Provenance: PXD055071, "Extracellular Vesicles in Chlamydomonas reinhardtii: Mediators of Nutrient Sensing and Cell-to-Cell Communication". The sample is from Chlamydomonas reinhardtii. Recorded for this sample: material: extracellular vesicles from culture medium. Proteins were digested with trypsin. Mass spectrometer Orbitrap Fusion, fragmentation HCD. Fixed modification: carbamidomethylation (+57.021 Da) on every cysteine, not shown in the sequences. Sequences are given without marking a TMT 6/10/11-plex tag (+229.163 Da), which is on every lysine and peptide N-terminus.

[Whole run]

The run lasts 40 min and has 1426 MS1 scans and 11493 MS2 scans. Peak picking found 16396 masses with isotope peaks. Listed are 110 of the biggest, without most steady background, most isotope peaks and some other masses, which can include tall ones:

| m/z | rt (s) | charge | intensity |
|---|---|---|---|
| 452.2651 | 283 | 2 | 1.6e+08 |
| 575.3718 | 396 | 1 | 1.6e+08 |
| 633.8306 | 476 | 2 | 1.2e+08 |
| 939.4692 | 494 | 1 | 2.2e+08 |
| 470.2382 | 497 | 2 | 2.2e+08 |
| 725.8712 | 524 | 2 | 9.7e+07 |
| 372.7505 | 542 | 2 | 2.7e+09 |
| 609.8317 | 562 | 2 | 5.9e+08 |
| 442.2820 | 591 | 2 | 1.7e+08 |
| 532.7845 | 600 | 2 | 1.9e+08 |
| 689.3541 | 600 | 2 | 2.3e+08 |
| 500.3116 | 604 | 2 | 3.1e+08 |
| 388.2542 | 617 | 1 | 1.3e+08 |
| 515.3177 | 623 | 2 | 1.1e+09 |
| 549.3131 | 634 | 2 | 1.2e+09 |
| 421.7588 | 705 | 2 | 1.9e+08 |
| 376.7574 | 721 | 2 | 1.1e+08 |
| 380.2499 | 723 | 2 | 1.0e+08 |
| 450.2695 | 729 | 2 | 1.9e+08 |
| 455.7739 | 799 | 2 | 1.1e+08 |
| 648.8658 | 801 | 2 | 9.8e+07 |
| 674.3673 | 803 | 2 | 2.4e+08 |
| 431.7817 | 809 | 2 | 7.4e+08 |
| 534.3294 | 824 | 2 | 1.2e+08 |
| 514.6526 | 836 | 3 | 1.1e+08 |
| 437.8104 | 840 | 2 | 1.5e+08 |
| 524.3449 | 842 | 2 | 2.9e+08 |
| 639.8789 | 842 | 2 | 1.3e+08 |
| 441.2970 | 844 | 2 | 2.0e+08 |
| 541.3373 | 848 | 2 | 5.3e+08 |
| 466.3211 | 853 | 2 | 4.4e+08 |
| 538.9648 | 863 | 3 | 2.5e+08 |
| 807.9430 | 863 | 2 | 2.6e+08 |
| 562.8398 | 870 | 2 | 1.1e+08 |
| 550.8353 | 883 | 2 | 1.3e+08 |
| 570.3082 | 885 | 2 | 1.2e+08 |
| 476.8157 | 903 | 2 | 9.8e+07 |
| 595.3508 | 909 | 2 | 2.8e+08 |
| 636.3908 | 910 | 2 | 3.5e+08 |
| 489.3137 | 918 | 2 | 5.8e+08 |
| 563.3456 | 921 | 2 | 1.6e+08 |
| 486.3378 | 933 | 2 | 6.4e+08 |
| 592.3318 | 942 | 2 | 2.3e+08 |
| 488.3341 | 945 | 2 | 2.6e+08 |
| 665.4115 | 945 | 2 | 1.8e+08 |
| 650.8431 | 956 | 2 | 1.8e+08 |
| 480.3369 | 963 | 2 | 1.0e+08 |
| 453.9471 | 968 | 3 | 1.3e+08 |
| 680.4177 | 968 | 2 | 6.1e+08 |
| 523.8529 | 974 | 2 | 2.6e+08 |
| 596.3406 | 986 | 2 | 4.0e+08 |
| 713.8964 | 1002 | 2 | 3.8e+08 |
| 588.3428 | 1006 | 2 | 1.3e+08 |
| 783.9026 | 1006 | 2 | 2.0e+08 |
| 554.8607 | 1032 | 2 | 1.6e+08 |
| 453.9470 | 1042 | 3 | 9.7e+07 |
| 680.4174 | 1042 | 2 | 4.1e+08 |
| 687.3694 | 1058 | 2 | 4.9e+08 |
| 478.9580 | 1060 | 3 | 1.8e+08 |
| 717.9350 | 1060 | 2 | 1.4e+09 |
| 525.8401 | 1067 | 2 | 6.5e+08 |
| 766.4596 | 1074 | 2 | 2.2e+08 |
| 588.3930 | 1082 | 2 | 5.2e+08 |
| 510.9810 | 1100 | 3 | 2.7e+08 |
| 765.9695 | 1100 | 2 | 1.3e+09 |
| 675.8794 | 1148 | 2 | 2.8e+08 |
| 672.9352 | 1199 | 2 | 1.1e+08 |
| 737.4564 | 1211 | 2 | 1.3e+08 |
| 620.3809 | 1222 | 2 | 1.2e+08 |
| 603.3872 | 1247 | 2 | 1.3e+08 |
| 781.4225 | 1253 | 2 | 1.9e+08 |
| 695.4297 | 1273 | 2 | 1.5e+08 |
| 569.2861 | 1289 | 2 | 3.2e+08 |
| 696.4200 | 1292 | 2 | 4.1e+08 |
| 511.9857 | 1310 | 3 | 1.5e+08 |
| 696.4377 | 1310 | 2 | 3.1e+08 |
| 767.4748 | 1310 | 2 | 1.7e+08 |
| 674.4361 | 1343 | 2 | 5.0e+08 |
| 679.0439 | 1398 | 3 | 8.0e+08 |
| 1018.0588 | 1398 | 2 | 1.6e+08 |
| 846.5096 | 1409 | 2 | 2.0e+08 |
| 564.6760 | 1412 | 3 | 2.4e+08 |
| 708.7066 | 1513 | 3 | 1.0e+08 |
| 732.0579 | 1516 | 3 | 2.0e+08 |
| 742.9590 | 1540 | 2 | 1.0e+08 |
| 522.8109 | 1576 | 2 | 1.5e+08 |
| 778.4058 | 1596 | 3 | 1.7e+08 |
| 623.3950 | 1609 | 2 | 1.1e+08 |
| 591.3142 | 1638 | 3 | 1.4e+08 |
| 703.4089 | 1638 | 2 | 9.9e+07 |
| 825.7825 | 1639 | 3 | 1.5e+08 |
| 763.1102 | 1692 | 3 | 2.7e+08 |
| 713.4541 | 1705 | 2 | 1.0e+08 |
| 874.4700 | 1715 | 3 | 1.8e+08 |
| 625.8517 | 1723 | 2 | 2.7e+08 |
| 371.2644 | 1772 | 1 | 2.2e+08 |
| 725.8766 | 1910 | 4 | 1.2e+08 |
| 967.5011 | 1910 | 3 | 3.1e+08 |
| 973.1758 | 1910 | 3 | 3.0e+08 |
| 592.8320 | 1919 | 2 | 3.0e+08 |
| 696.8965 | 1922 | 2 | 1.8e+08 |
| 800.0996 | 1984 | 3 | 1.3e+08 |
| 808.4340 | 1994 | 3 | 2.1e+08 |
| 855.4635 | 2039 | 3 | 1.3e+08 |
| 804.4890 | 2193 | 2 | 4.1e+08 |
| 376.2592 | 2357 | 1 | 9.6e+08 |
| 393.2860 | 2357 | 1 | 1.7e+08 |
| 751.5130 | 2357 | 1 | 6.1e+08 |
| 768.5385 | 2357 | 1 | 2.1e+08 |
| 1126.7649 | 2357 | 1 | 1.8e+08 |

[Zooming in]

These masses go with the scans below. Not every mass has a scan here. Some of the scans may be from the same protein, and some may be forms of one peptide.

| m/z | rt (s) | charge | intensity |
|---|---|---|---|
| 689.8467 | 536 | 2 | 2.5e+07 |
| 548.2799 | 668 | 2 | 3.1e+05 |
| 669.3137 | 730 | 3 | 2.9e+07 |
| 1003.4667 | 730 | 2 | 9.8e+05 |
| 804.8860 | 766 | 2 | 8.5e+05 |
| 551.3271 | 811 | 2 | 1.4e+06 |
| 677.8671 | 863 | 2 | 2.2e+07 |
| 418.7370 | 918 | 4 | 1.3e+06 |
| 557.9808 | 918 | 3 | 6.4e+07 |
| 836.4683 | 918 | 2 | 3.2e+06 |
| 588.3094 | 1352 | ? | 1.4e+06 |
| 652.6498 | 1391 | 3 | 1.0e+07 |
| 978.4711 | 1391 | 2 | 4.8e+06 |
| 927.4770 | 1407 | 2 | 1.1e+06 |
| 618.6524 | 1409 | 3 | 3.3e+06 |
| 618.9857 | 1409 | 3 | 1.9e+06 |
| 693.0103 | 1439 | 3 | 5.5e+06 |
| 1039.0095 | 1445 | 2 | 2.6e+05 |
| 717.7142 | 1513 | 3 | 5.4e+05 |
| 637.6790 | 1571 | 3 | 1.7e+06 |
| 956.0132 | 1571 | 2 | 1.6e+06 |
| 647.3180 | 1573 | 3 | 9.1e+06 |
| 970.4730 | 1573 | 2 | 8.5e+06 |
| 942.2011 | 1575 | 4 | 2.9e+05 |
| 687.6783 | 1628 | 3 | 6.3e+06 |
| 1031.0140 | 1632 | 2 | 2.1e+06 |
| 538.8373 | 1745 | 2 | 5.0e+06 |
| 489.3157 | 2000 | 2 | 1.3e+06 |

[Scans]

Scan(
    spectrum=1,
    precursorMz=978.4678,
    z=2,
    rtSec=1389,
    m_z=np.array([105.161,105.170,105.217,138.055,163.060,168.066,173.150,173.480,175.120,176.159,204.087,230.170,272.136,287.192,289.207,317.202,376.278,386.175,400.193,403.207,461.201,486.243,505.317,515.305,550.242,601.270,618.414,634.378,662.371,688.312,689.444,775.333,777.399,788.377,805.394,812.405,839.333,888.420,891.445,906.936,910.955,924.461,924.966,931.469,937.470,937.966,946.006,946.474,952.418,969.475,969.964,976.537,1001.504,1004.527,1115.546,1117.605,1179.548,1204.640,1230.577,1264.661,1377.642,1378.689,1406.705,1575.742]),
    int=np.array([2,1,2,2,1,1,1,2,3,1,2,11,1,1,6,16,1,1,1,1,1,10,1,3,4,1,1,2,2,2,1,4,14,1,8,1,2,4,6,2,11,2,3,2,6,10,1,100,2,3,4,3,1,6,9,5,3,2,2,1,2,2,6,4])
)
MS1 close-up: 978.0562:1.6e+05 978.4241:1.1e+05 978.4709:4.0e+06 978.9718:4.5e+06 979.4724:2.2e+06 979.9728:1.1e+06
Interpreted peaks:
y1: 175.120
tag ion: 230.170
y2-17: 272.136
a1: 289.207
b1: 317.202
y3: 403.207
PTFD internal: 461.201
y4-64: 486.243
b3: 515.305
y4: 550.242
y5-64: 601.270
a4: 634.378
b4: 662.371
y7-64: 775.333
b5: 777.399
y7: 839.333
y8-64: 888.420
b6: 891.445
prec-64(2+): 946.474
y8: 952.418
prec-18(2+): 969.475
prec-17(2+): 969.964
a7: 976.537
y9-64: 1001.504
b7: 1004.527
y10-64: 1115.546
b8: 1117.605
y10: 1179.548
b9: 1204.640
y11-64: 1230.577
y12-64: 1377.642
b11: 1406.705
y14-64: 1575.742
Ranked matches:
- SPTFDNILSSDM[+15.9949]NNR (99%)

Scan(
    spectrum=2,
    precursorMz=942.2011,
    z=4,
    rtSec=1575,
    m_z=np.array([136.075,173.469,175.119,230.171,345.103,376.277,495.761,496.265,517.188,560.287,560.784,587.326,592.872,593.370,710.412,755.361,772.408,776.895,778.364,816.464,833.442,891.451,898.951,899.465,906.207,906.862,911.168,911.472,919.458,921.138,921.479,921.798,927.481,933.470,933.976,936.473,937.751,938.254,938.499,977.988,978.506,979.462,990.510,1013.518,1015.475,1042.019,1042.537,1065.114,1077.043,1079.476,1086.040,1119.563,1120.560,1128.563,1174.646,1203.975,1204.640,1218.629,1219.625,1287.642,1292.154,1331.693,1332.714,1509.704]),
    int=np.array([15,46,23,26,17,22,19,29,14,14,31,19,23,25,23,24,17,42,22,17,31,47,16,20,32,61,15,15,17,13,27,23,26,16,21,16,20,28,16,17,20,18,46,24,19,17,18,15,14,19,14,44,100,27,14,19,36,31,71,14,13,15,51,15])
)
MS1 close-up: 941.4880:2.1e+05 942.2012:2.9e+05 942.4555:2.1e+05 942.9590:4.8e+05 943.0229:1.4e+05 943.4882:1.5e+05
Interpreted peaks:
immonium Y: 136.075
y1: 175.119
tag ion: 230.171
y5: 587.326
y13(2+): 755.361
y7: 772.408
b10(2+): 776.895
b11(2+): 833.442
b12(2+): 898.951
y8: 919.458
b13(2+): 927.481
b14(2+): 977.988
b7: 979.462
b15(2+): 1013.518
y9-64: 1015.475
b16(2+): 1042.019
b17-17(2+): 1077.043
y9: 1079.476
b18-17(2+): 1120.560
y10-64: 1128.563
b21(2+): 1287.642
y13: 1509.704
Ranked matches:
- GLDEYGDKTDIMGTAGSSPGYLCM[+15.9949]NAGNQLR (99%)

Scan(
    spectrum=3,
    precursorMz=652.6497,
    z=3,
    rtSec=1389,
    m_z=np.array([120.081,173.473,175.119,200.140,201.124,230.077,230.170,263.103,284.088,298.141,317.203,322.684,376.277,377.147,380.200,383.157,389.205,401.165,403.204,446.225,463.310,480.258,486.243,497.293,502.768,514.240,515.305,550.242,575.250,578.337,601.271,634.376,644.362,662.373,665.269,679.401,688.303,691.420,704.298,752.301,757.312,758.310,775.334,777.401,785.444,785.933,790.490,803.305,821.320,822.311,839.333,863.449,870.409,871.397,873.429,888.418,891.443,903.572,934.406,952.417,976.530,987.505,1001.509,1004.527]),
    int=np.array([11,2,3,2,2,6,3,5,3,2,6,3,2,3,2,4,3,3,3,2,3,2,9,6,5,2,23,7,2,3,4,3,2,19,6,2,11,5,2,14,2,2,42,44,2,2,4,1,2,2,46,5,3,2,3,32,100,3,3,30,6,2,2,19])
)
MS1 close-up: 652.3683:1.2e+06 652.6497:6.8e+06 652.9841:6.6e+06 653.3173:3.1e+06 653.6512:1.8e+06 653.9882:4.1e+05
Same neutral mass as scan 1, in a different charge state and at about the same time. Recurring here: scan 1's b5, b6, b7, y1, y3, y4, y7 and y8.
Interpreted peaks:
immonium F: 120.081
y1: 175.119
LS internal: 201.124
DN internal: 230.077
tag ion: 230.170
FD internal: 263.103
b1: 317.203
FDN internal: 377.147
y3: 403.204
y4-64: 486.243
b3-18: 497.293
b3: 515.305
y4: 550.242
PTFDN internal: 575.250
y5-64: 601.271
a4: 634.376
b4-18: 644.362
b4: 662.373
y5: 665.269
y6-64: 688.303
y6: 752.301
y7-64: 775.334
b5: 777.401
y7-18: 821.320
y7-17: 822.311
y7: 839.333
a6: 863.449
b6-18: 873.429
y8-64: 888.418
b6: 891.443
y8-18: 934.406
y8: 952.417
a7: 976.530
b7-17: 987.505
y9-64: 1001.509
b7: 1004.527
Ranked matches:
- SPTFDNILSSDM[+15.9949]NNR (99%)

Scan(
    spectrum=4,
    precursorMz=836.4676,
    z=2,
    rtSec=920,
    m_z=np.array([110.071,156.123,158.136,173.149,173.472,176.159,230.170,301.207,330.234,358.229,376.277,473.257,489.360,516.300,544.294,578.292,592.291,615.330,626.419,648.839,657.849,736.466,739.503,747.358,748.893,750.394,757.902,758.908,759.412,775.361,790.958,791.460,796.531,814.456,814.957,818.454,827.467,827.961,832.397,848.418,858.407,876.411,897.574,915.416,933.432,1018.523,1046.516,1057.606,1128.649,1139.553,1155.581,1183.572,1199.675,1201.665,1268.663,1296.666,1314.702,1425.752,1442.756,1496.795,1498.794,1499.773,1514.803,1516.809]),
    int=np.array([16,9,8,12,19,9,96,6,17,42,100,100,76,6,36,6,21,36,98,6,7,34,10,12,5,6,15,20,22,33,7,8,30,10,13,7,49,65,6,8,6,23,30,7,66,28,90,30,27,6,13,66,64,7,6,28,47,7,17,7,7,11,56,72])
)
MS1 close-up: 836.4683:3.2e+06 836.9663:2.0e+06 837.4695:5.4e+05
Interpreted peaks:
immonium H: 110.071
tag ion: 230.170
a1: 330.234
b1: 358.229
y1: 376.277
b2: 473.257
y2: 489.360
a3: 516.300
b3: 544.294
b9(2+): 592.291
b4: 615.330
y3: 626.419
b10(2+): 648.839
y4: 739.503
b5: 775.361
y5: 796.531
prec-18(2+): 827.467
prec-17(2+): 827.961
a6: 848.418
b6-18: 858.407
b6: 876.411
y6: 897.574
b7-18: 915.416
b7: 933.432
a8: 1018.523
b8: 1046.516
y7: 1057.606
y8: 1128.649
a9: 1155.581
b9: 1183.572
y9: 1199.675
a10: 1268.663
b10: 1296.666
y10: 1314.702
Ranked matches:
- QDAACTGIHLK (99%)

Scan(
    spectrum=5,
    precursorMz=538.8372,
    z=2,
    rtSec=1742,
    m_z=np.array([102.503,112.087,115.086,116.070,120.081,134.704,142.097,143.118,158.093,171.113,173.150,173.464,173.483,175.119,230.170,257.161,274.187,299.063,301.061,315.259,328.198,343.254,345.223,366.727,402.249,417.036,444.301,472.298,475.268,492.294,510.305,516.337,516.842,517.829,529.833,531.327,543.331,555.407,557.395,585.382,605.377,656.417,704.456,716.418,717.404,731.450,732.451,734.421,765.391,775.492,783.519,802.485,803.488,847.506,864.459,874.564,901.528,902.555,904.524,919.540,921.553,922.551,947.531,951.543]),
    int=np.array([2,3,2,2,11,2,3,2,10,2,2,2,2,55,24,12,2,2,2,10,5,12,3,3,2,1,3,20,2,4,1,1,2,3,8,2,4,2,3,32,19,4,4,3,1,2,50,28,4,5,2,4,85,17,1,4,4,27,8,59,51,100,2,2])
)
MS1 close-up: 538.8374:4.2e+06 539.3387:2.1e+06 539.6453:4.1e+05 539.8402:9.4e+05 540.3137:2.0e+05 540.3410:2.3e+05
Interpreted peaks:
immonium R-17: 112.087
immonium F: 120.081
AV-28 internal: 143.118
y1-17: 158.093
AV internal: 171.113
y1: 175.119
tag ion: 230.170
y2-17: 257.161
y2: 274.187
a1: 315.259
y3-17: 328.198
b1: 343.254
y3: 345.223
a2: 444.301
b2: 472.298
y4-17: 475.268
y4: 492.294
prec-18(2+): 529.833
b3: 585.382
y5: 605.377
a4: 704.456
b4: 732.451
y6: 734.421
a5: 775.492
b5: 803.488
a6: 874.564
b6: 902.555
Ranked matches:
- IELFAVR (99%)
Likely co-fragmented peptide: IAEIPVGEAYLGR, 3+, precursor 539.65. Ions: b3 543.331, b4 656.417, y7 765.391, y8 864.459

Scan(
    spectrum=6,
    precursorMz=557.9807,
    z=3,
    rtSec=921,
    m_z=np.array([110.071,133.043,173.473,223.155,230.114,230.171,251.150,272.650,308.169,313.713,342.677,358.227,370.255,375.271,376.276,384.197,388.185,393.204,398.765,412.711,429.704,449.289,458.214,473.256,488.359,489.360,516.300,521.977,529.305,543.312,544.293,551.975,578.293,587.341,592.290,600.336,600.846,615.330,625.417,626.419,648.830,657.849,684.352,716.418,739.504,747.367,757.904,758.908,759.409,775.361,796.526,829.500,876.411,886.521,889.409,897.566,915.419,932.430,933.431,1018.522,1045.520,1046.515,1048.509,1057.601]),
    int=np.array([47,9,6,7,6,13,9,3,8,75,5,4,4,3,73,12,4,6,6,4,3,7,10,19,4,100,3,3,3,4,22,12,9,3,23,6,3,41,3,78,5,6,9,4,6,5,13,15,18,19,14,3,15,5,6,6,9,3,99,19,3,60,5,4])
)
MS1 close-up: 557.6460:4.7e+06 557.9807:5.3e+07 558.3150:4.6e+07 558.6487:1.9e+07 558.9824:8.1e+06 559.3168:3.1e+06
Same neutral mass as scan 4, in a different charge state and at about the same time. Shared peaks include that scan's b10(2+), y1, y2, y3, y4, y5, y6 and y7.
Interpreted peaks:
immonium H: 110.071
immonium C(cam): 133.043
IH-28 internal: 223.155
tag ion: 230.171
IH internal: 251.150
y3(2+): 313.713
b1: 358.227
y4(2+): 370.255
y1: 376.276
y5(2+): 398.765
y6(2+): 449.289
b2: 473.256
y2: 489.360
a3: 516.300
y7(2+): 529.305
b3: 544.293
prec-18(3+): 551.975
b9(2+): 592.290
y9(2+): 600.336
b4: 615.330
y3: 626.419
b10(2+): 648.830
y10(2+): 657.849
y4: 739.504
a5: 747.367
b5: 775.361
y5: 796.526
b6: 876.411
y6: 897.566
b7-18: 915.419
b7: 933.431
a8: 1018.522
b8: 1046.515
y7: 1057.601
Ranked matches:
- QDAACTGIHLK (99%)

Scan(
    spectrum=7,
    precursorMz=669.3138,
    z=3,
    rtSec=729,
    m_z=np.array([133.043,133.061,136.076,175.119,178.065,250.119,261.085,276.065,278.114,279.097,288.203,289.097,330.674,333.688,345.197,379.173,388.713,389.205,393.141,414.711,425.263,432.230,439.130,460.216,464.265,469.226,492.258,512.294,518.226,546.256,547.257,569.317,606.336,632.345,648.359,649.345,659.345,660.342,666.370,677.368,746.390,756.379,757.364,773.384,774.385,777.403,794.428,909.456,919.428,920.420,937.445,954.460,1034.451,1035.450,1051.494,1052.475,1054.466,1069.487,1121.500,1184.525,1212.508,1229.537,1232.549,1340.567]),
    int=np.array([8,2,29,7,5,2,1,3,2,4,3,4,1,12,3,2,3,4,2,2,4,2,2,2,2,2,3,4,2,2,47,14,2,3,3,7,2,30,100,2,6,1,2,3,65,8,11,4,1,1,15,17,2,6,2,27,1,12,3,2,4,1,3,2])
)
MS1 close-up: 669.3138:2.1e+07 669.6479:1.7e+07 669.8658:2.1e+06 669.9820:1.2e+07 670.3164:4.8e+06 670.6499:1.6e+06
Interpreted peaks:
immonium C(cam): 133.043
immonium Y: 136.076
y1: 175.119
NY-28 internal: 250.119
DC internal: 276.065
NY internal: 278.114
YD internal: 279.097
y2: 288.203
CQ internal: 289.097
y6(2+): 333.688
b1: 345.197
PGSH internal: 379.173
y7-18(2+): 388.713
y7-17(2+): 389.205
NYD internal: 393.141
y3: 425.263
b2: 432.230
YDC internal: 439.130
PGSHL internal: 492.258
y4: 512.294
b3: 547.257
y5: 569.317
a4: 632.345
y6-18: 648.359
y6-17: 649.345
b4: 660.342
y6: 666.370
a5: 746.390
b5-18: 756.379
b5-17: 757.364
b5: 774.385
y7-17: 777.403
y7: 794.428
a6: 909.456
b6-17: 920.420
b6: 937.445
y8: 954.460
b7-17: 1035.450
b7: 1052.475
y9: 1069.487
b8: 1212.508
y10: 1232.549
b9: 1340.567
Ranked matches:
- DSDLNYDCQPGSHLR (99%)

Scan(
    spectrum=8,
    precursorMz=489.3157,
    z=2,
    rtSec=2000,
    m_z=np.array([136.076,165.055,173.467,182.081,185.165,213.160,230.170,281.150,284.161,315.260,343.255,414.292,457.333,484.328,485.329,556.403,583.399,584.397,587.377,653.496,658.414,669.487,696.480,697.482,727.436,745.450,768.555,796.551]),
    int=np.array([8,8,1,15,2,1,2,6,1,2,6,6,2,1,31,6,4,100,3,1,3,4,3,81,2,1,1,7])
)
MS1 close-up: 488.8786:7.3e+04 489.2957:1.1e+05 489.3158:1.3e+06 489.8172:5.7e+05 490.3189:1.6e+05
Interpreted peaks:
immonium Y: 136.076
y1: 182.081
VL-28 internal: 185.165
VL internal: 213.160
tag ion: 230.170
y2: 281.150
a1: 315.260
b1: 343.255
b2: 414.292
a3: 457.333
b3: 485.329
a4: 556.403
b4: 584.397
a5: 669.487
b5: 697.482
a6: 768.555
b6: 796.551
Ranked matches:
- LAAVLVY (99%)

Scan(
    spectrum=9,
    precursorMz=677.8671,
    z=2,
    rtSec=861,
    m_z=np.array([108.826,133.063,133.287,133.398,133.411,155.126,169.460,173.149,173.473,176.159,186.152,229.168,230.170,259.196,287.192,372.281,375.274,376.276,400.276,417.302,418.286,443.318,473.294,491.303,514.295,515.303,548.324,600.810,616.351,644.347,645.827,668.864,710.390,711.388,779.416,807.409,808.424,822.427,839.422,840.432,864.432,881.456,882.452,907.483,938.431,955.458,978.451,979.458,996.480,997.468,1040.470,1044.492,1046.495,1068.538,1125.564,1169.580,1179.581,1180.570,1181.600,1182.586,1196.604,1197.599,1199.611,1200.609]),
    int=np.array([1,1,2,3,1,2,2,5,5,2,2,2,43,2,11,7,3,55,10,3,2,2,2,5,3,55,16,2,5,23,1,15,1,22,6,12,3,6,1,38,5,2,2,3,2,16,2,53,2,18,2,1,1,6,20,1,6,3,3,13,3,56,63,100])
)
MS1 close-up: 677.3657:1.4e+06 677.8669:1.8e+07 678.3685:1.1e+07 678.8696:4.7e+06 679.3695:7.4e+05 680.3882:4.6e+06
Interpreted peaks:
tag ion: 230.170
a1: 259.196
b1: 287.192
a2: 372.281
y1: 376.276
b2: 400.276
y2-18: 473.294
y2: 491.303
b3: 515.303
y3: 548.324
a4: 616.351
b4: 644.347
prec-18(2+): 668.864
y4: 711.388
a5: 779.416
b5: 807.409
y5-18: 822.427
y5: 840.432
b6: 864.432
y6-17: 938.431
y6: 955.458
b7: 979.458
y7: 1068.538
Ranked matches:
- GLDEYGDK (99%)

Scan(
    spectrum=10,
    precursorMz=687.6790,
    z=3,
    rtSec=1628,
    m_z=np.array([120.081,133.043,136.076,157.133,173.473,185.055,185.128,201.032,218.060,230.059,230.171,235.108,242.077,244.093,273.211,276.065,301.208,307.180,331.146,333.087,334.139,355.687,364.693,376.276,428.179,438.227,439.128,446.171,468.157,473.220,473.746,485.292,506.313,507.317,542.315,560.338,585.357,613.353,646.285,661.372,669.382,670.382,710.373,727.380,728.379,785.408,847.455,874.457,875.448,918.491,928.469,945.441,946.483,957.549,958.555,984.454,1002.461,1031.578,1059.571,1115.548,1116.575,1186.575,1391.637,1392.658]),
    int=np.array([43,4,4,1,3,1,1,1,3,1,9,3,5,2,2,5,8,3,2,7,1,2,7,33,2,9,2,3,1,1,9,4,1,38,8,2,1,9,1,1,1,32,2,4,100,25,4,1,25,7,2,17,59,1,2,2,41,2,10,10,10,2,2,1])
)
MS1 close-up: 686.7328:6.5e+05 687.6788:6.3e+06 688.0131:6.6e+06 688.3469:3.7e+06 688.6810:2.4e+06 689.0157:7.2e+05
Interpreted peaks:
immonium F: 120.081
immonium C(cam): 133.043
immonium Y: 136.076
AL-28 internal: 157.133
AL internal: 185.128
GC internal: 218.060
tag ion: 230.171
GAD internal: 244.093
a1: 273.211
CD internal: 276.065
b1: 301.208
LGC internal: 331.146
GCD internal: 333.087
ADF internal: 334.139
y1: 376.276
PSGAD internal: 428.179
CDY internal: 439.128
LGCD internal: 446.171
y5(2+): 473.220
b3: 485.292
y2: 507.317
b4: 542.315
a5: 585.357
b5: 613.353
y3: 670.382
b6-18: 710.373
b6: 728.379
y4: 785.408
a7: 847.455
b7: 875.448
a8: 918.491
b8-18: 928.469
y5: 945.441
b8: 946.483
y6-18: 984.454
y6: 1002.461
a9: 1031.578
b9: 1059.571
y7: 1115.548
y8: 1186.575
b12: 1391.637
Ranked matches:
- APSGADFALGCDYMK (99%)

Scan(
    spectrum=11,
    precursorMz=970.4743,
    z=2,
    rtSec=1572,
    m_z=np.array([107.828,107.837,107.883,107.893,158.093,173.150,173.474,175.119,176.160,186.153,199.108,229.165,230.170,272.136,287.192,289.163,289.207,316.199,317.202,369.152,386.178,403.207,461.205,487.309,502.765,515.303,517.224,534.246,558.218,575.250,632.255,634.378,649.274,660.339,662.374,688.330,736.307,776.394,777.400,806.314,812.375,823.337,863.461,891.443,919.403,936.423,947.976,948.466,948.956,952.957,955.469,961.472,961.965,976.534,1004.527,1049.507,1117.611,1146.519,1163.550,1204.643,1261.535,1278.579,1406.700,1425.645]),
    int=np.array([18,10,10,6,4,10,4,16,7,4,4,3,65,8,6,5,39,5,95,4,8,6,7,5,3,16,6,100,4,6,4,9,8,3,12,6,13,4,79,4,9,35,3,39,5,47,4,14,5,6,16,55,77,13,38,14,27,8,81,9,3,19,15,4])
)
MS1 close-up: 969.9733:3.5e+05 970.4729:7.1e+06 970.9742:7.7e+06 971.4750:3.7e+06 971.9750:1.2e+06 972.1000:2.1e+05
Compared with scan 1, this peptide measures about 15.99 Da lighter. The peaks in common include that scan's b5, b6, b7, b8, b9, b11, y1 and y3. Shifted by that mass: scan 1's y4 to 534.246, y7 to 823.337, y8 to 936.423, y10 to 1163.550.
Interpreted peaks:
y1-17: 158.093
y1: 175.119
PT internal: 199.108
tag ion: 230.170
y2-17: 272.136
y2: 289.163
a1: 289.207
b1: 317.202
y3-17: 386.178
y3: 403.207
PTFD internal: 461.205
a3: 487.309
b3: 515.303
y4-17: 517.224
y4: 534.246
PTFDN internal: 575.250
a4: 634.378
y5: 649.274
b4: 662.374
PTFDNI internal: 688.330
y6: 736.307
b5: 777.400
y7-17: 806.314
y14(2+): 812.375
y7: 823.337
b6: 891.443
y8-17: 919.403
y8: 936.423
prec-18(2+): 961.472
prec-17(2+): 961.965
a7: 976.534
b7: 1004.527
y9: 1049.507
b8: 1117.611
y10-17: 1146.519
y10: 1163.550
b9: 1204.643
y11: 1278.579
b11: 1406.700
y12: 1425.645
Ranked matches:
- SPTFDNILSSDMNNR (99%)

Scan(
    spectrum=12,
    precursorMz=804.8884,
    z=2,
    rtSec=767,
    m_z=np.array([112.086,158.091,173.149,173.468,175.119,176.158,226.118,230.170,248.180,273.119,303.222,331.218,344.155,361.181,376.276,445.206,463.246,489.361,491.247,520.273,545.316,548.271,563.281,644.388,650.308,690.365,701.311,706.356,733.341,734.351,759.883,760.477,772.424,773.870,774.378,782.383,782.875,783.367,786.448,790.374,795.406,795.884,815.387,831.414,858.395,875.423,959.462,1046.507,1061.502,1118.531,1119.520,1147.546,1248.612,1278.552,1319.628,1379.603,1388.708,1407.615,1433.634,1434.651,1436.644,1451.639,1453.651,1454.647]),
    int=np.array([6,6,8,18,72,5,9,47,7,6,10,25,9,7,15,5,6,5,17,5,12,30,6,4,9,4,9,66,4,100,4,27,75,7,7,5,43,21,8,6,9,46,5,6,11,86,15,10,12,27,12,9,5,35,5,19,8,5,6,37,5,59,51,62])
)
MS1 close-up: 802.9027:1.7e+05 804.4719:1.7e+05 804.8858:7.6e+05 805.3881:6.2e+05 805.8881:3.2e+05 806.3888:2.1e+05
Interpreted peaks:
immonium R-17: 112.086
y1-17: 158.091
y1: 175.119
PQ internal: 226.118
tag ion: 230.170
y2-17: 273.119
a1: 303.222
b1: 331.218
y3-17: 344.155
y3: 361.181
y4-17: 445.206
b2: 491.247
a3: 520.273
b3: 548.271
y5: 563.281
y6: 650.308
a4: 706.356
b4: 734.351
prec-18(2+): 795.884
b5: 831.414
y8-17: 858.395
y8: 875.423
b6: 959.462
b7: 1046.507
y9: 1061.502
y10: 1118.531
b8: 1147.546
y11: 1278.552
b10: 1319.628
b11: 1434.651
Ranked matches:
- TCGWPQSTTADR (99%)

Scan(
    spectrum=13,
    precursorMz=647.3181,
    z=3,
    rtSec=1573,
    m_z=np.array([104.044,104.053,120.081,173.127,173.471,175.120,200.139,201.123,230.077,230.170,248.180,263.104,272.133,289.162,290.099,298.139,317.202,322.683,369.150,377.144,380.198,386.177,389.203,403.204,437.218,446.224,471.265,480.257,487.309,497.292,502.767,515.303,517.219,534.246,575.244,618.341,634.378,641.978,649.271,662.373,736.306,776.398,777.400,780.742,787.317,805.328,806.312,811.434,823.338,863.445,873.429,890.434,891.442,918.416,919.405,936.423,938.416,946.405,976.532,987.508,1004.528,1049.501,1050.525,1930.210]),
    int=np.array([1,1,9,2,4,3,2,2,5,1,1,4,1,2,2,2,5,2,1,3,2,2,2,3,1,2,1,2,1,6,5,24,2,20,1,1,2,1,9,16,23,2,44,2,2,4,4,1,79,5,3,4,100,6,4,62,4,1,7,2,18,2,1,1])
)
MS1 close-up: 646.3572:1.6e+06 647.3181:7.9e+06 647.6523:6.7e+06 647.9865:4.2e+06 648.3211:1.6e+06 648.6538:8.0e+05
The same neutral mass as scan 11, in a different charge state and at about the same time. Recurring here: that scan's y2, y3, y4, y5, y6, y7, y8 and y9.
Interpreted peaks:
immonium M: 104.053
immonium F: 120.081
LS-28 internal: 173.127
y1: 175.120
LS internal: 201.123
DN internal: 230.077
tag ion: 230.170
FD internal: 263.104
y2-17: 272.133
y2: 289.162
SSD internal: 290.099
b1: 317.202
FDN internal: 377.144
y3-17: 386.177
y3: 403.204
a3: 487.309
b3-18: 497.292
b3: 515.303
y4-17: 517.219
y4: 534.246
PTFDN internal: 575.244
a4: 634.378
y5: 649.271
b4: 662.373
y6: 736.306
b5: 777.400
y7-18: 805.328
y7-17: 806.312
y7: 823.338
a6: 863.445
b6-18: 873.429
b6: 891.442
y8-18: 918.416
y8: 936.423
a7: 976.532
b7-17: 987.508
b7: 1004.528
y9: 1049.501
Ranked matches:
- SPTFDNILSSDMNNR (99%)

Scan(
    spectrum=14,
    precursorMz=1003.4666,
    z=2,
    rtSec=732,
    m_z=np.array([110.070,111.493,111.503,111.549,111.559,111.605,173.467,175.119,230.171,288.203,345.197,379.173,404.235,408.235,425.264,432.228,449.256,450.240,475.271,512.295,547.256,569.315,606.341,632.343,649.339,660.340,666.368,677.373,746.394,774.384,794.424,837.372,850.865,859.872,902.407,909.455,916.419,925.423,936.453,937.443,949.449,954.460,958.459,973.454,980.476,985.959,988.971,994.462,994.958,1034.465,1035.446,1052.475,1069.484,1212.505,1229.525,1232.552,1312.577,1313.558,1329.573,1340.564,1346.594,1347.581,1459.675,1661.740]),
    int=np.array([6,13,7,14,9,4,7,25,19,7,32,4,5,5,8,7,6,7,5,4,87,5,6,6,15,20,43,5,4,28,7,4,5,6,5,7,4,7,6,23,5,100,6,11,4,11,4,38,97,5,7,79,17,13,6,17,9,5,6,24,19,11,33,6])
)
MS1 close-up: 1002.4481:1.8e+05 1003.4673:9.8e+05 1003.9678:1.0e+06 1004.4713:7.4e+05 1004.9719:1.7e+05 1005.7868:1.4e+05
The same neutral mass as scan 7, at another charge and at about the same time. The peaks in common include scan 7's y3, y4, y5, y6, y7, y8, y9 and y10.
Interpreted peaks:
immonium H: 110.070
y1: 175.119
tag ion: 230.171
y2: 288.203
b1: 345.197
PGSH internal: 379.173
a2: 404.235
y3-17: 408.235
y3: 425.264
b2: 432.228
y4: 512.295
b3: 547.256
y5: 569.315
a4: 632.343
y6-17: 649.339
b4: 660.340
y6: 666.368
a5: 746.394
b5: 774.384
y7: 794.424
b13-18(2+): 850.865
b13(2+): 859.872
a6: 909.455
b14(2+): 916.419
y8-18: 936.453
b6: 937.443
y8: 954.460
prec-18(2+): 994.462
prec-17(2+): 994.958
b7-18: 1034.465
b7-17: 1035.446
b7: 1052.475
y9: 1069.484
b8: 1212.505
y10: 1232.552
a9: 1312.577
y11-17: 1329.573
b9: 1340.564
y11: 1346.594
y12: 1459.675
y14: 1661.740
Ranked matches:
- DSDLNYDCQPGSHLR (99%)

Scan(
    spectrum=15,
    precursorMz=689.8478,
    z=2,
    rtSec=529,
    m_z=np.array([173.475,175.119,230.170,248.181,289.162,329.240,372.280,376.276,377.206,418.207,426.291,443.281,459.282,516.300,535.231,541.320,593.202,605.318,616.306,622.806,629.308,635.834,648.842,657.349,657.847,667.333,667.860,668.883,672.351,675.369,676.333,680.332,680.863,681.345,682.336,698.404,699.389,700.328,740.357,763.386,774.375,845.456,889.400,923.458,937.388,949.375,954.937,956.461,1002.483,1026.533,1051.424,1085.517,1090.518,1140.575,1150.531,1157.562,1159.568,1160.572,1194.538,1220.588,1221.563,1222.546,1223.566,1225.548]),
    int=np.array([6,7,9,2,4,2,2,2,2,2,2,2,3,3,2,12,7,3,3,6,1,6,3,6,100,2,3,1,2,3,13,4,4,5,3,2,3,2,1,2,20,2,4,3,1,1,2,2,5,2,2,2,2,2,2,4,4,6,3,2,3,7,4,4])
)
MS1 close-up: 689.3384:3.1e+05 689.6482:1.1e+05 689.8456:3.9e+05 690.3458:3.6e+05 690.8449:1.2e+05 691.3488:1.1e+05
Interpreted peaks:
y1: 175.119
tag ion: 230.170
y3: 289.162
b1: 377.206
y4: 418.207
b2-64: 426.291
b3-64: 541.320
b3: 605.318
y6: 616.306
prec-64(2+): 657.847
b5-64: 699.389
y7-17: 700.328
b5: 763.386
y8: 774.375
y9: 889.400
y10: 1002.483
b8-64: 1026.533
b10-64: 1140.575
Ranked matches:
- M[+15.9949]LDGTPTEGGR (99%)

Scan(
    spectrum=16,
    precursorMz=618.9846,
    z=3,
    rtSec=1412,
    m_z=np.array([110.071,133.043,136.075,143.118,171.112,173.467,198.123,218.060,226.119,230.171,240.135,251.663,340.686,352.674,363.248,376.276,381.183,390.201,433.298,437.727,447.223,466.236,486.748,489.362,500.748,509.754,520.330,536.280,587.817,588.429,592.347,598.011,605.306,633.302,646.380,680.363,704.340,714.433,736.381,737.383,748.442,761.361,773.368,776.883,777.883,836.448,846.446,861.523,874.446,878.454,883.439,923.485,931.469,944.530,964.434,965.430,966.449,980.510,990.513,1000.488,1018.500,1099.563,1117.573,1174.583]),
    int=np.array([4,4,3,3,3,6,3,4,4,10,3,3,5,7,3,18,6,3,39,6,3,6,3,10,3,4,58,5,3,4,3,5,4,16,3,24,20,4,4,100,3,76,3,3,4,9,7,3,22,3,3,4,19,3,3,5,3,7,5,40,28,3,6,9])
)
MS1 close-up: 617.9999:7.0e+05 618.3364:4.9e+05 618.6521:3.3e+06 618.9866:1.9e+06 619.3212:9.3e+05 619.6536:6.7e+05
Interpreted peaks:
immonium C(cam): 133.043
GL-28 internal: 143.118
GL internal: 171.112
GC internal: 218.060
tag ion: 230.171
y3-18(2+): 251.663
y4(2+): 340.686
y1: 376.276
b1: 390.201
y2: 433.298
b2: 447.223
y3: 520.330
a3: 605.306
b3: 633.302
y4: 680.363
b4: 704.340
y5: 737.383
b5: 761.361
y6: 836.448
a6: 846.446
b6: 874.446
y7: 923.485
b7: 931.469
y8: 980.510
b8-18: 1000.488
b8: 1018.500
b9-18: 1099.563
b9: 1117.573
b10: 1174.583
Ranked matches:
- CGWAGLGSVGCSGK with an M+1 precursor (99%)

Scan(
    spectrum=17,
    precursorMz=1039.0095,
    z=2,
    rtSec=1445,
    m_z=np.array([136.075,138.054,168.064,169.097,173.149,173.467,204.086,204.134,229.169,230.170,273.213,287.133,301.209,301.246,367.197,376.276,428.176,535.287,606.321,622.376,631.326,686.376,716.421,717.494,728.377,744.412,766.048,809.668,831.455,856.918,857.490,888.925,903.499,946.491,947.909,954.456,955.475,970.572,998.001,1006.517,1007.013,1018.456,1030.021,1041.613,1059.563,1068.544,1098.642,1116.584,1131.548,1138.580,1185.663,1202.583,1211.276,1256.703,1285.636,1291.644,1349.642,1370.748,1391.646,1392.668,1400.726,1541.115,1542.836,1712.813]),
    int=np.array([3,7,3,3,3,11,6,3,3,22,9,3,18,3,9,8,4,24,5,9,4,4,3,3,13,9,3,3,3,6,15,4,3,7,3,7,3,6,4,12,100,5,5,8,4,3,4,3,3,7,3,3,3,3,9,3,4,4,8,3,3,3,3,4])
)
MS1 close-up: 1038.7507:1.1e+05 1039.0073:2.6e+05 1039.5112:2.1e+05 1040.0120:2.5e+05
Against scan 10, this peptide measures about 15.99 Da heavier. Recurring here: scan 10's b1, b6, b8, b9, b12 and y1. Moved by the same mass: that scan's y3 to 686.376, y6 to 1018.456, y7 to 1131.548, y8 to 1202.583.
Interpreted peaks:
immonium Y: 136.075
tag ion: 230.170
a1: 273.213
b1: 301.209
y1: 376.276
PSGAD internal: 428.176
y3-64: 622.376
y3: 686.376
b6: 728.377
y14-64(2+): 856.918
y14(2+): 888.925
b8: 946.491
y6-64: 954.456
prec-64(2+): 1007.013
y6: 1018.456
prec-18(2+): 1030.021
b9: 1059.563
b10: 1116.584
y7: 1131.548
y8-64: 1138.580
y8: 1202.583
y9: 1349.642
b12: 1391.646
y14-64: 1712.813
Ranked matches:
- APSGADFALGCDYM[+15.9949]K (99%)

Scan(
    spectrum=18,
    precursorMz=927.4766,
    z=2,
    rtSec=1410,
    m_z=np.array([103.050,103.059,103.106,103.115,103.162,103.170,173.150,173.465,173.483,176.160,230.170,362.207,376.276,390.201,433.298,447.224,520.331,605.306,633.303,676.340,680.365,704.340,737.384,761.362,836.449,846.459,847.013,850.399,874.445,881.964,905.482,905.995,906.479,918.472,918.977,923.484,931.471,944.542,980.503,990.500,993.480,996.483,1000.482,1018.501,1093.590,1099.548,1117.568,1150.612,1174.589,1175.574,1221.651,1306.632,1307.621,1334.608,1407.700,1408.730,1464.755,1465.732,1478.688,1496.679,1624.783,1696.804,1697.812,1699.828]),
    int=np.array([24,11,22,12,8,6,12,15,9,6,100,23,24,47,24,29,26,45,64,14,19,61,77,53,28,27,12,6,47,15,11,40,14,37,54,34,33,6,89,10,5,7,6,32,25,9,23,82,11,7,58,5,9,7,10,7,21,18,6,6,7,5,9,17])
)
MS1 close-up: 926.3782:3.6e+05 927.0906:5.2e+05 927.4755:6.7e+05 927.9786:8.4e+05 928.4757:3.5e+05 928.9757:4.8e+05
Interpreted peaks:
tag ion: 230.170
a1: 362.207
y1: 376.276
b1: 390.201
y2: 433.298
b2: 447.224
y3: 520.331
a3: 605.306
b3: 633.303
a4: 676.340
y4: 680.365
b4: 704.340
y5: 737.384
b5: 761.362
y6: 836.449
b6: 874.445
y7-18: 905.482
prec-18(2+): 918.472
prec-18(2+) 13C: 918.977
y7: 923.484
b7: 931.471
y8: 980.503
a8: 990.500
b8-18: 1000.482
b8: 1018.501
y9: 1093.590
b9-18: 1099.548
b9: 1117.568
y10: 1150.612
b10: 1174.589
y11: 1221.651
y13: 1464.755
b13: 1478.688
Ranked matches:
- CGWAGLGSVGCSGK (99%)

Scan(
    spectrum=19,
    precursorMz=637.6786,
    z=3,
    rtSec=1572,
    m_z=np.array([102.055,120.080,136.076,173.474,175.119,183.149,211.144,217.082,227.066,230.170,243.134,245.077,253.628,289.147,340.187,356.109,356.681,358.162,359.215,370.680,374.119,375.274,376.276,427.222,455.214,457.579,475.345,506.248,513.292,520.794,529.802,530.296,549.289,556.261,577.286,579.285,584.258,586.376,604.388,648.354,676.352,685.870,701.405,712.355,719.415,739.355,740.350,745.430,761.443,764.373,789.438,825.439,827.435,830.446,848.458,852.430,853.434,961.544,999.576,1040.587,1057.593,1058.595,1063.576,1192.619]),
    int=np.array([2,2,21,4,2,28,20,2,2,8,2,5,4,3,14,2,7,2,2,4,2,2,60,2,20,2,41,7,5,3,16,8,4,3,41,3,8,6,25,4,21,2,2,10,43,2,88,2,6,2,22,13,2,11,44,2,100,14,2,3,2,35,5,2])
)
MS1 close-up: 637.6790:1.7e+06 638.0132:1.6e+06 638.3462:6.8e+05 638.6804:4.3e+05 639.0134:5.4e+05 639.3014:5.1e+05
Interpreted peaks:
immonium E: 102.055
immonium Y: 136.076
IP-28 internal: 183.149
IP internal: 211.144
ED-28 internal: 217.082
ED-18 internal: 227.066
tag ion: 230.170
LE internal: 243.134
ED internal: 245.077
PLE internal: 340.187
EDE-18 internal: 356.109
LED internal: 358.162
b1: 359.215
EDE internal: 374.119
y1: 376.276
PLED internal: 455.214
y2: 475.345
b2: 506.248
b3-64: 513.292
y7-18(2+): 520.794
y7(2+): 529.802
a3: 549.289
b3: 577.286
PLEDE internal: 584.258
y3-18: 586.376
y3: 604.388
b4-64: 676.352
y4-18: 701.405
a4: 712.355
y4: 719.415
b4: 740.350
b5-64: 789.438
a5: 825.439
y5-18: 830.446
y5: 848.458
b5: 853.434
y6: 961.544
b7-64: 999.576
y7-18: 1040.587
y7: 1058.595
b7: 1063.576
b8: 1192.619
Ranked matches:
- EM[+15.9949]AYIPLEDEVK (99%)

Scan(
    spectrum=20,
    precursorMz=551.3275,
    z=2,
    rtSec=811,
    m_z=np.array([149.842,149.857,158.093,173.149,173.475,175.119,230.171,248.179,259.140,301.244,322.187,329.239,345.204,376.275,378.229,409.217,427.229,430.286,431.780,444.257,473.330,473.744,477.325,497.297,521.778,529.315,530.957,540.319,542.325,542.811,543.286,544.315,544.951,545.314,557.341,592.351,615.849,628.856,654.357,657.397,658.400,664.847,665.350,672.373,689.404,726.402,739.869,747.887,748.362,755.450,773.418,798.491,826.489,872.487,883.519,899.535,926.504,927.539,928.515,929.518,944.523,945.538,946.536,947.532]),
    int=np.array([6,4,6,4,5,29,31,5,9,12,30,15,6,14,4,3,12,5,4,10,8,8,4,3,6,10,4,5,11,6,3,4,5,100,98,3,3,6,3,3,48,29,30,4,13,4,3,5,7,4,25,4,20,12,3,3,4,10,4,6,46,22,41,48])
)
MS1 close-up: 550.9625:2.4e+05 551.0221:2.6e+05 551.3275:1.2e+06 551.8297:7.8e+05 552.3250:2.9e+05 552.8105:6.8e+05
Interpreted peaks:
y1-17: 158.093
y1: 175.119
tag ion: 230.171
y2-17: 259.140
a1: 301.244
b1: 329.239
y4-17: 427.229
b2: 430.286
y4: 444.257
y5-17: 540.319
prec-18(2+): 542.325
prec-17(2+): 542.811
b3: 545.314
y5: 557.341
y6-18: 654.357
b4: 658.400
y6: 672.373
b5: 755.450
y7: 773.418
a6: 798.491
b6: 826.489
b7: 927.539
Ranked matches:
- VTDLPATR (99%)

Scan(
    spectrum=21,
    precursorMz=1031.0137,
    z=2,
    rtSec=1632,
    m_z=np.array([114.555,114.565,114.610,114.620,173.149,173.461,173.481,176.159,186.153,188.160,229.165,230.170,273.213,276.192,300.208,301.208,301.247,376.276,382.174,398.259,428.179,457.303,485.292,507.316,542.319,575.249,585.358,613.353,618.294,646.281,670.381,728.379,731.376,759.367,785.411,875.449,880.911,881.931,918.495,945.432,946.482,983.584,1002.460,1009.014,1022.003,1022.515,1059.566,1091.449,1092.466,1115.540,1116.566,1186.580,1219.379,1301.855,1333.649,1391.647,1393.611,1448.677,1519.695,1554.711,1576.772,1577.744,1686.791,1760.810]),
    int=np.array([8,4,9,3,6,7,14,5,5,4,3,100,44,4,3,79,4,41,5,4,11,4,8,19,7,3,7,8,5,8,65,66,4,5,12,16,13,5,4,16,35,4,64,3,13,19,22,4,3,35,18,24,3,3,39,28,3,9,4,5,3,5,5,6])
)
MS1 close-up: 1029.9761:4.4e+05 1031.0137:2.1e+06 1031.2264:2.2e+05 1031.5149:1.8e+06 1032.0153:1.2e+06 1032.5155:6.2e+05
Same neutral mass as scan 10, at another charge and at about the same time. Shared peaks include scan 10's y1, y2, y3, y4, y5, y6, y7 and y8.
Interpreted peaks:
tag ion: 230.170
a1: 273.213
b1: 301.208
y1: 376.276
b2: 398.259
PSGAD internal: 428.179
a3: 457.303
b3: 485.292
y2: 507.316
b4: 542.319
PSGADF internal: 575.249
a5: 585.358
b5: 613.353
y3: 670.381
b6: 728.379
y4: 785.411
b7: 875.449
y14(2+): 880.911
y5: 945.432
b8: 946.482
y6: 1002.460
prec-18(2+): 1022.003
b9: 1059.566
y7: 1115.540
y8: 1186.580
y9: 1333.649
b12: 1391.647
y10: 1448.677
b13: 1554.711
y14: 1760.810
Ranked matches:
- APSGADFALGCDYMK (99%)

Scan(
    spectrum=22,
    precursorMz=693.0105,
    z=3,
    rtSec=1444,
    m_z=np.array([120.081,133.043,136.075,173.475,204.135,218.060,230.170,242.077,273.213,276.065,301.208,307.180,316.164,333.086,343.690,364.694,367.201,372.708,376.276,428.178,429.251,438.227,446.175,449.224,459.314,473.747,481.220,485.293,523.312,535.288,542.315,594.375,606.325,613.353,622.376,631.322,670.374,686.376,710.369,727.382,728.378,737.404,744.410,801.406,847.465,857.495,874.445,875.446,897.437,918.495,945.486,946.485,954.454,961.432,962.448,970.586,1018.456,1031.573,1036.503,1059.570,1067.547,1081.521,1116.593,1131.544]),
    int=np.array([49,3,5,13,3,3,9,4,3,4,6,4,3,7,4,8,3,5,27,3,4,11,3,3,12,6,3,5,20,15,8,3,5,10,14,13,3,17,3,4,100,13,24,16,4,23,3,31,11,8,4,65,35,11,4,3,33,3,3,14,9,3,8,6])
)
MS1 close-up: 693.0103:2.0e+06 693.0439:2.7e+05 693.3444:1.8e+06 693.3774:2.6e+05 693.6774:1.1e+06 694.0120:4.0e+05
The same neutral mass as scan 17, at another charge and at about the same time. Recurring here: scan 17's b6, b8, b9, b10, y1, y3, y6 and y7.
Interpreted peaks:
immonium F: 120.081
immonium C(cam): 133.043
immonium Y: 136.075
GC internal: 218.060
tag ion: 230.170
a1: 273.213
CD internal: 276.065
b1: 301.208
GCD internal: 333.086
y3(2+): 343.690
y1: 376.276
PSGAD internal: 428.178
LGCD internal: 446.175
y5-64(2+): 449.224
y2-64: 459.314
y5(2+): 481.220
b3: 485.293
y2: 523.312
b4: 542.315
b5: 613.353
y3-64: 622.376
y3: 686.376
b6-18: 710.369
b6: 728.378
y4-64: 737.404
y4: 801.406
b7: 875.446
y5-64: 897.437
a8: 918.495
b8: 946.485
y6-64: 954.454
y5: 961.432
y6: 1018.456
a9: 1031.573
b9: 1059.570
y7-64: 1067.547
b10: 1116.593
y7: 1131.544
Ranked matches:
- APSGADFALGCDYM[+15.9949]K (99%)

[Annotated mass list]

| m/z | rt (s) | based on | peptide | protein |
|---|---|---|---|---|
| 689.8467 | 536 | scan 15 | M[+15.9949]LDGTPTEGGR | Peptidase M11 gametolysin domain-containing protein (A0A2K3DEM9) |
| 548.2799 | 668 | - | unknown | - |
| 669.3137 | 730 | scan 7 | DSDLNYDCQPGSHLR | Uncharacterized protein (A0A2K3CXM6) |
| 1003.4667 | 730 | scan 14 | DSDLNYDCQPGSHLR | Uncharacterized protein (A0A2K3CXM6) |
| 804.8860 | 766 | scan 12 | TCGWPQSTTADR | Peptidase M11 gametolysin domain-containing protein (A0A2K3DEM9) |
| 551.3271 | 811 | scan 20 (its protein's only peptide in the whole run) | VTDLPATR | Ion transport domain-containing protein (A0A2K3E314) (rests on one peptide) |
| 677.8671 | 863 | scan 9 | GLDEYGDK | Peptidase M11 gametolysin domain-containing protein (A0A2K3DEM9) |
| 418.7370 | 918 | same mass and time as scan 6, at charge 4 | QDAACTGIHLK | Peptidase M11 gametolysin domain-containing protein (A0A2K3DEM9) |
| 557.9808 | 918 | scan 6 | QDAACTGIHLK | Peptidase M11 gametolysin domain-containing protein (A0A2K3DEM9) |
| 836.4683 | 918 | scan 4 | QDAACTGIHLK | Peptidase M11 gametolysin domain-containing protein (A0A2K3DEM9) |
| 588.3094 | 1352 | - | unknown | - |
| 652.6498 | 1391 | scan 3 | SPTFDNILSSDM[+15.9949]NNR | Peptidase M11 gametolysin domain-containing protein (A0A2K3DEM9) |
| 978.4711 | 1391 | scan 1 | SPTFDNILSSDM[+15.9949]NNR | Peptidase M11 gametolysin domain-containing protein (A0A2K3DEM9) |
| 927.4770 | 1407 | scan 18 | CGWAGLGSVGCSGK | Peptidase M11 gametolysin domain-containing protein (A0A2K3DEM9) |
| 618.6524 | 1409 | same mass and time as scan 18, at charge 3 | CGWAGLGSVGCSGK | Peptidase M11 gametolysin domain-containing protein (A0A2K3DEM9) |
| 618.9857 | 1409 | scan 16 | CGWAGLGSVGCSGK with an M+1 precursor | Peptidase M11 gametolysin domain-containing protein (A0A2K3DEM9) |
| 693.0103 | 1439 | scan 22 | APSGADFALGCDYM[+15.9949]K | Uncharacterized protein (A0A2K3CXM6) |
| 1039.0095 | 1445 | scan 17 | APSGADFALGCDYM[+15.9949]K | Uncharacterized protein (A0A2K3CXM6) |
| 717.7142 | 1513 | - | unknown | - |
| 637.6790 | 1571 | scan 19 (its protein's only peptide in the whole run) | EM[+15.9949]AYIPLEDEVK | ADP,ATP carrier protein (A8JID6) (rests on one peptide) |
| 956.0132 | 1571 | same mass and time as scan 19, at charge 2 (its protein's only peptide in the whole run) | EM[+15.9949]AYIPLEDEVK | ADP,ATP carrier protein (A8JID6) (rests on one peptide) |
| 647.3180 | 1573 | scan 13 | SPTFDNILSSDMNNR | Peptidase M11 gametolysin domain-containing protein (A0A2K3DEM9) |
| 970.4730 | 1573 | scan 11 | SPTFDNILSSDMNNR | Peptidase M11 gametolysin domain-containing protein (A0A2K3DEM9) |
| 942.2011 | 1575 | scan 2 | GLDEYGDKTDIMGTAGSSPGYLCM[+15.9949]NAGNQLR | Peptidase M11 gametolysin domain-containing protein (A0A2K3DEM9) |
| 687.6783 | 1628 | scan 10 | APSGADFALGCDYMK | Uncharacterized protein (A0A2K3CXM6) |
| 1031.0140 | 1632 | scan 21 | APSGADFALGCDYMK | Uncharacterized protein (A0A2K3CXM6) |
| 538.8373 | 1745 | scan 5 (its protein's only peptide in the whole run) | IELFAVR | RanBD1 domain-containing protein (A0A2K3DD98) (rests on one peptide) |
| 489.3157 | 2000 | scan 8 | LAAVLVY | Uncharacterized protein (A0A2K3CXM6) |

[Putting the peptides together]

- Scans 1, 2, 3, 4, 6, 9, 11, 12, 13, 15, 16 and 18: 7 peptides of Peptidase M11 gametolysin domain-containing protein (CHLRE_09g396772v5, A0A2K3DEM9). These scans cover residues 46-56, 151-162, 265-278, 311-341, 364-374 and 411-425 of its 1035 residues.
- Scans 7, 8, 10, 14, 17, 21 and 22: 3 peptides of Uncharacterized protein (CHLRE_14g616700v5, A0A2K3CXM6). These scans cover residues 563-577, 602-608 and 914-928 of its 964 residues.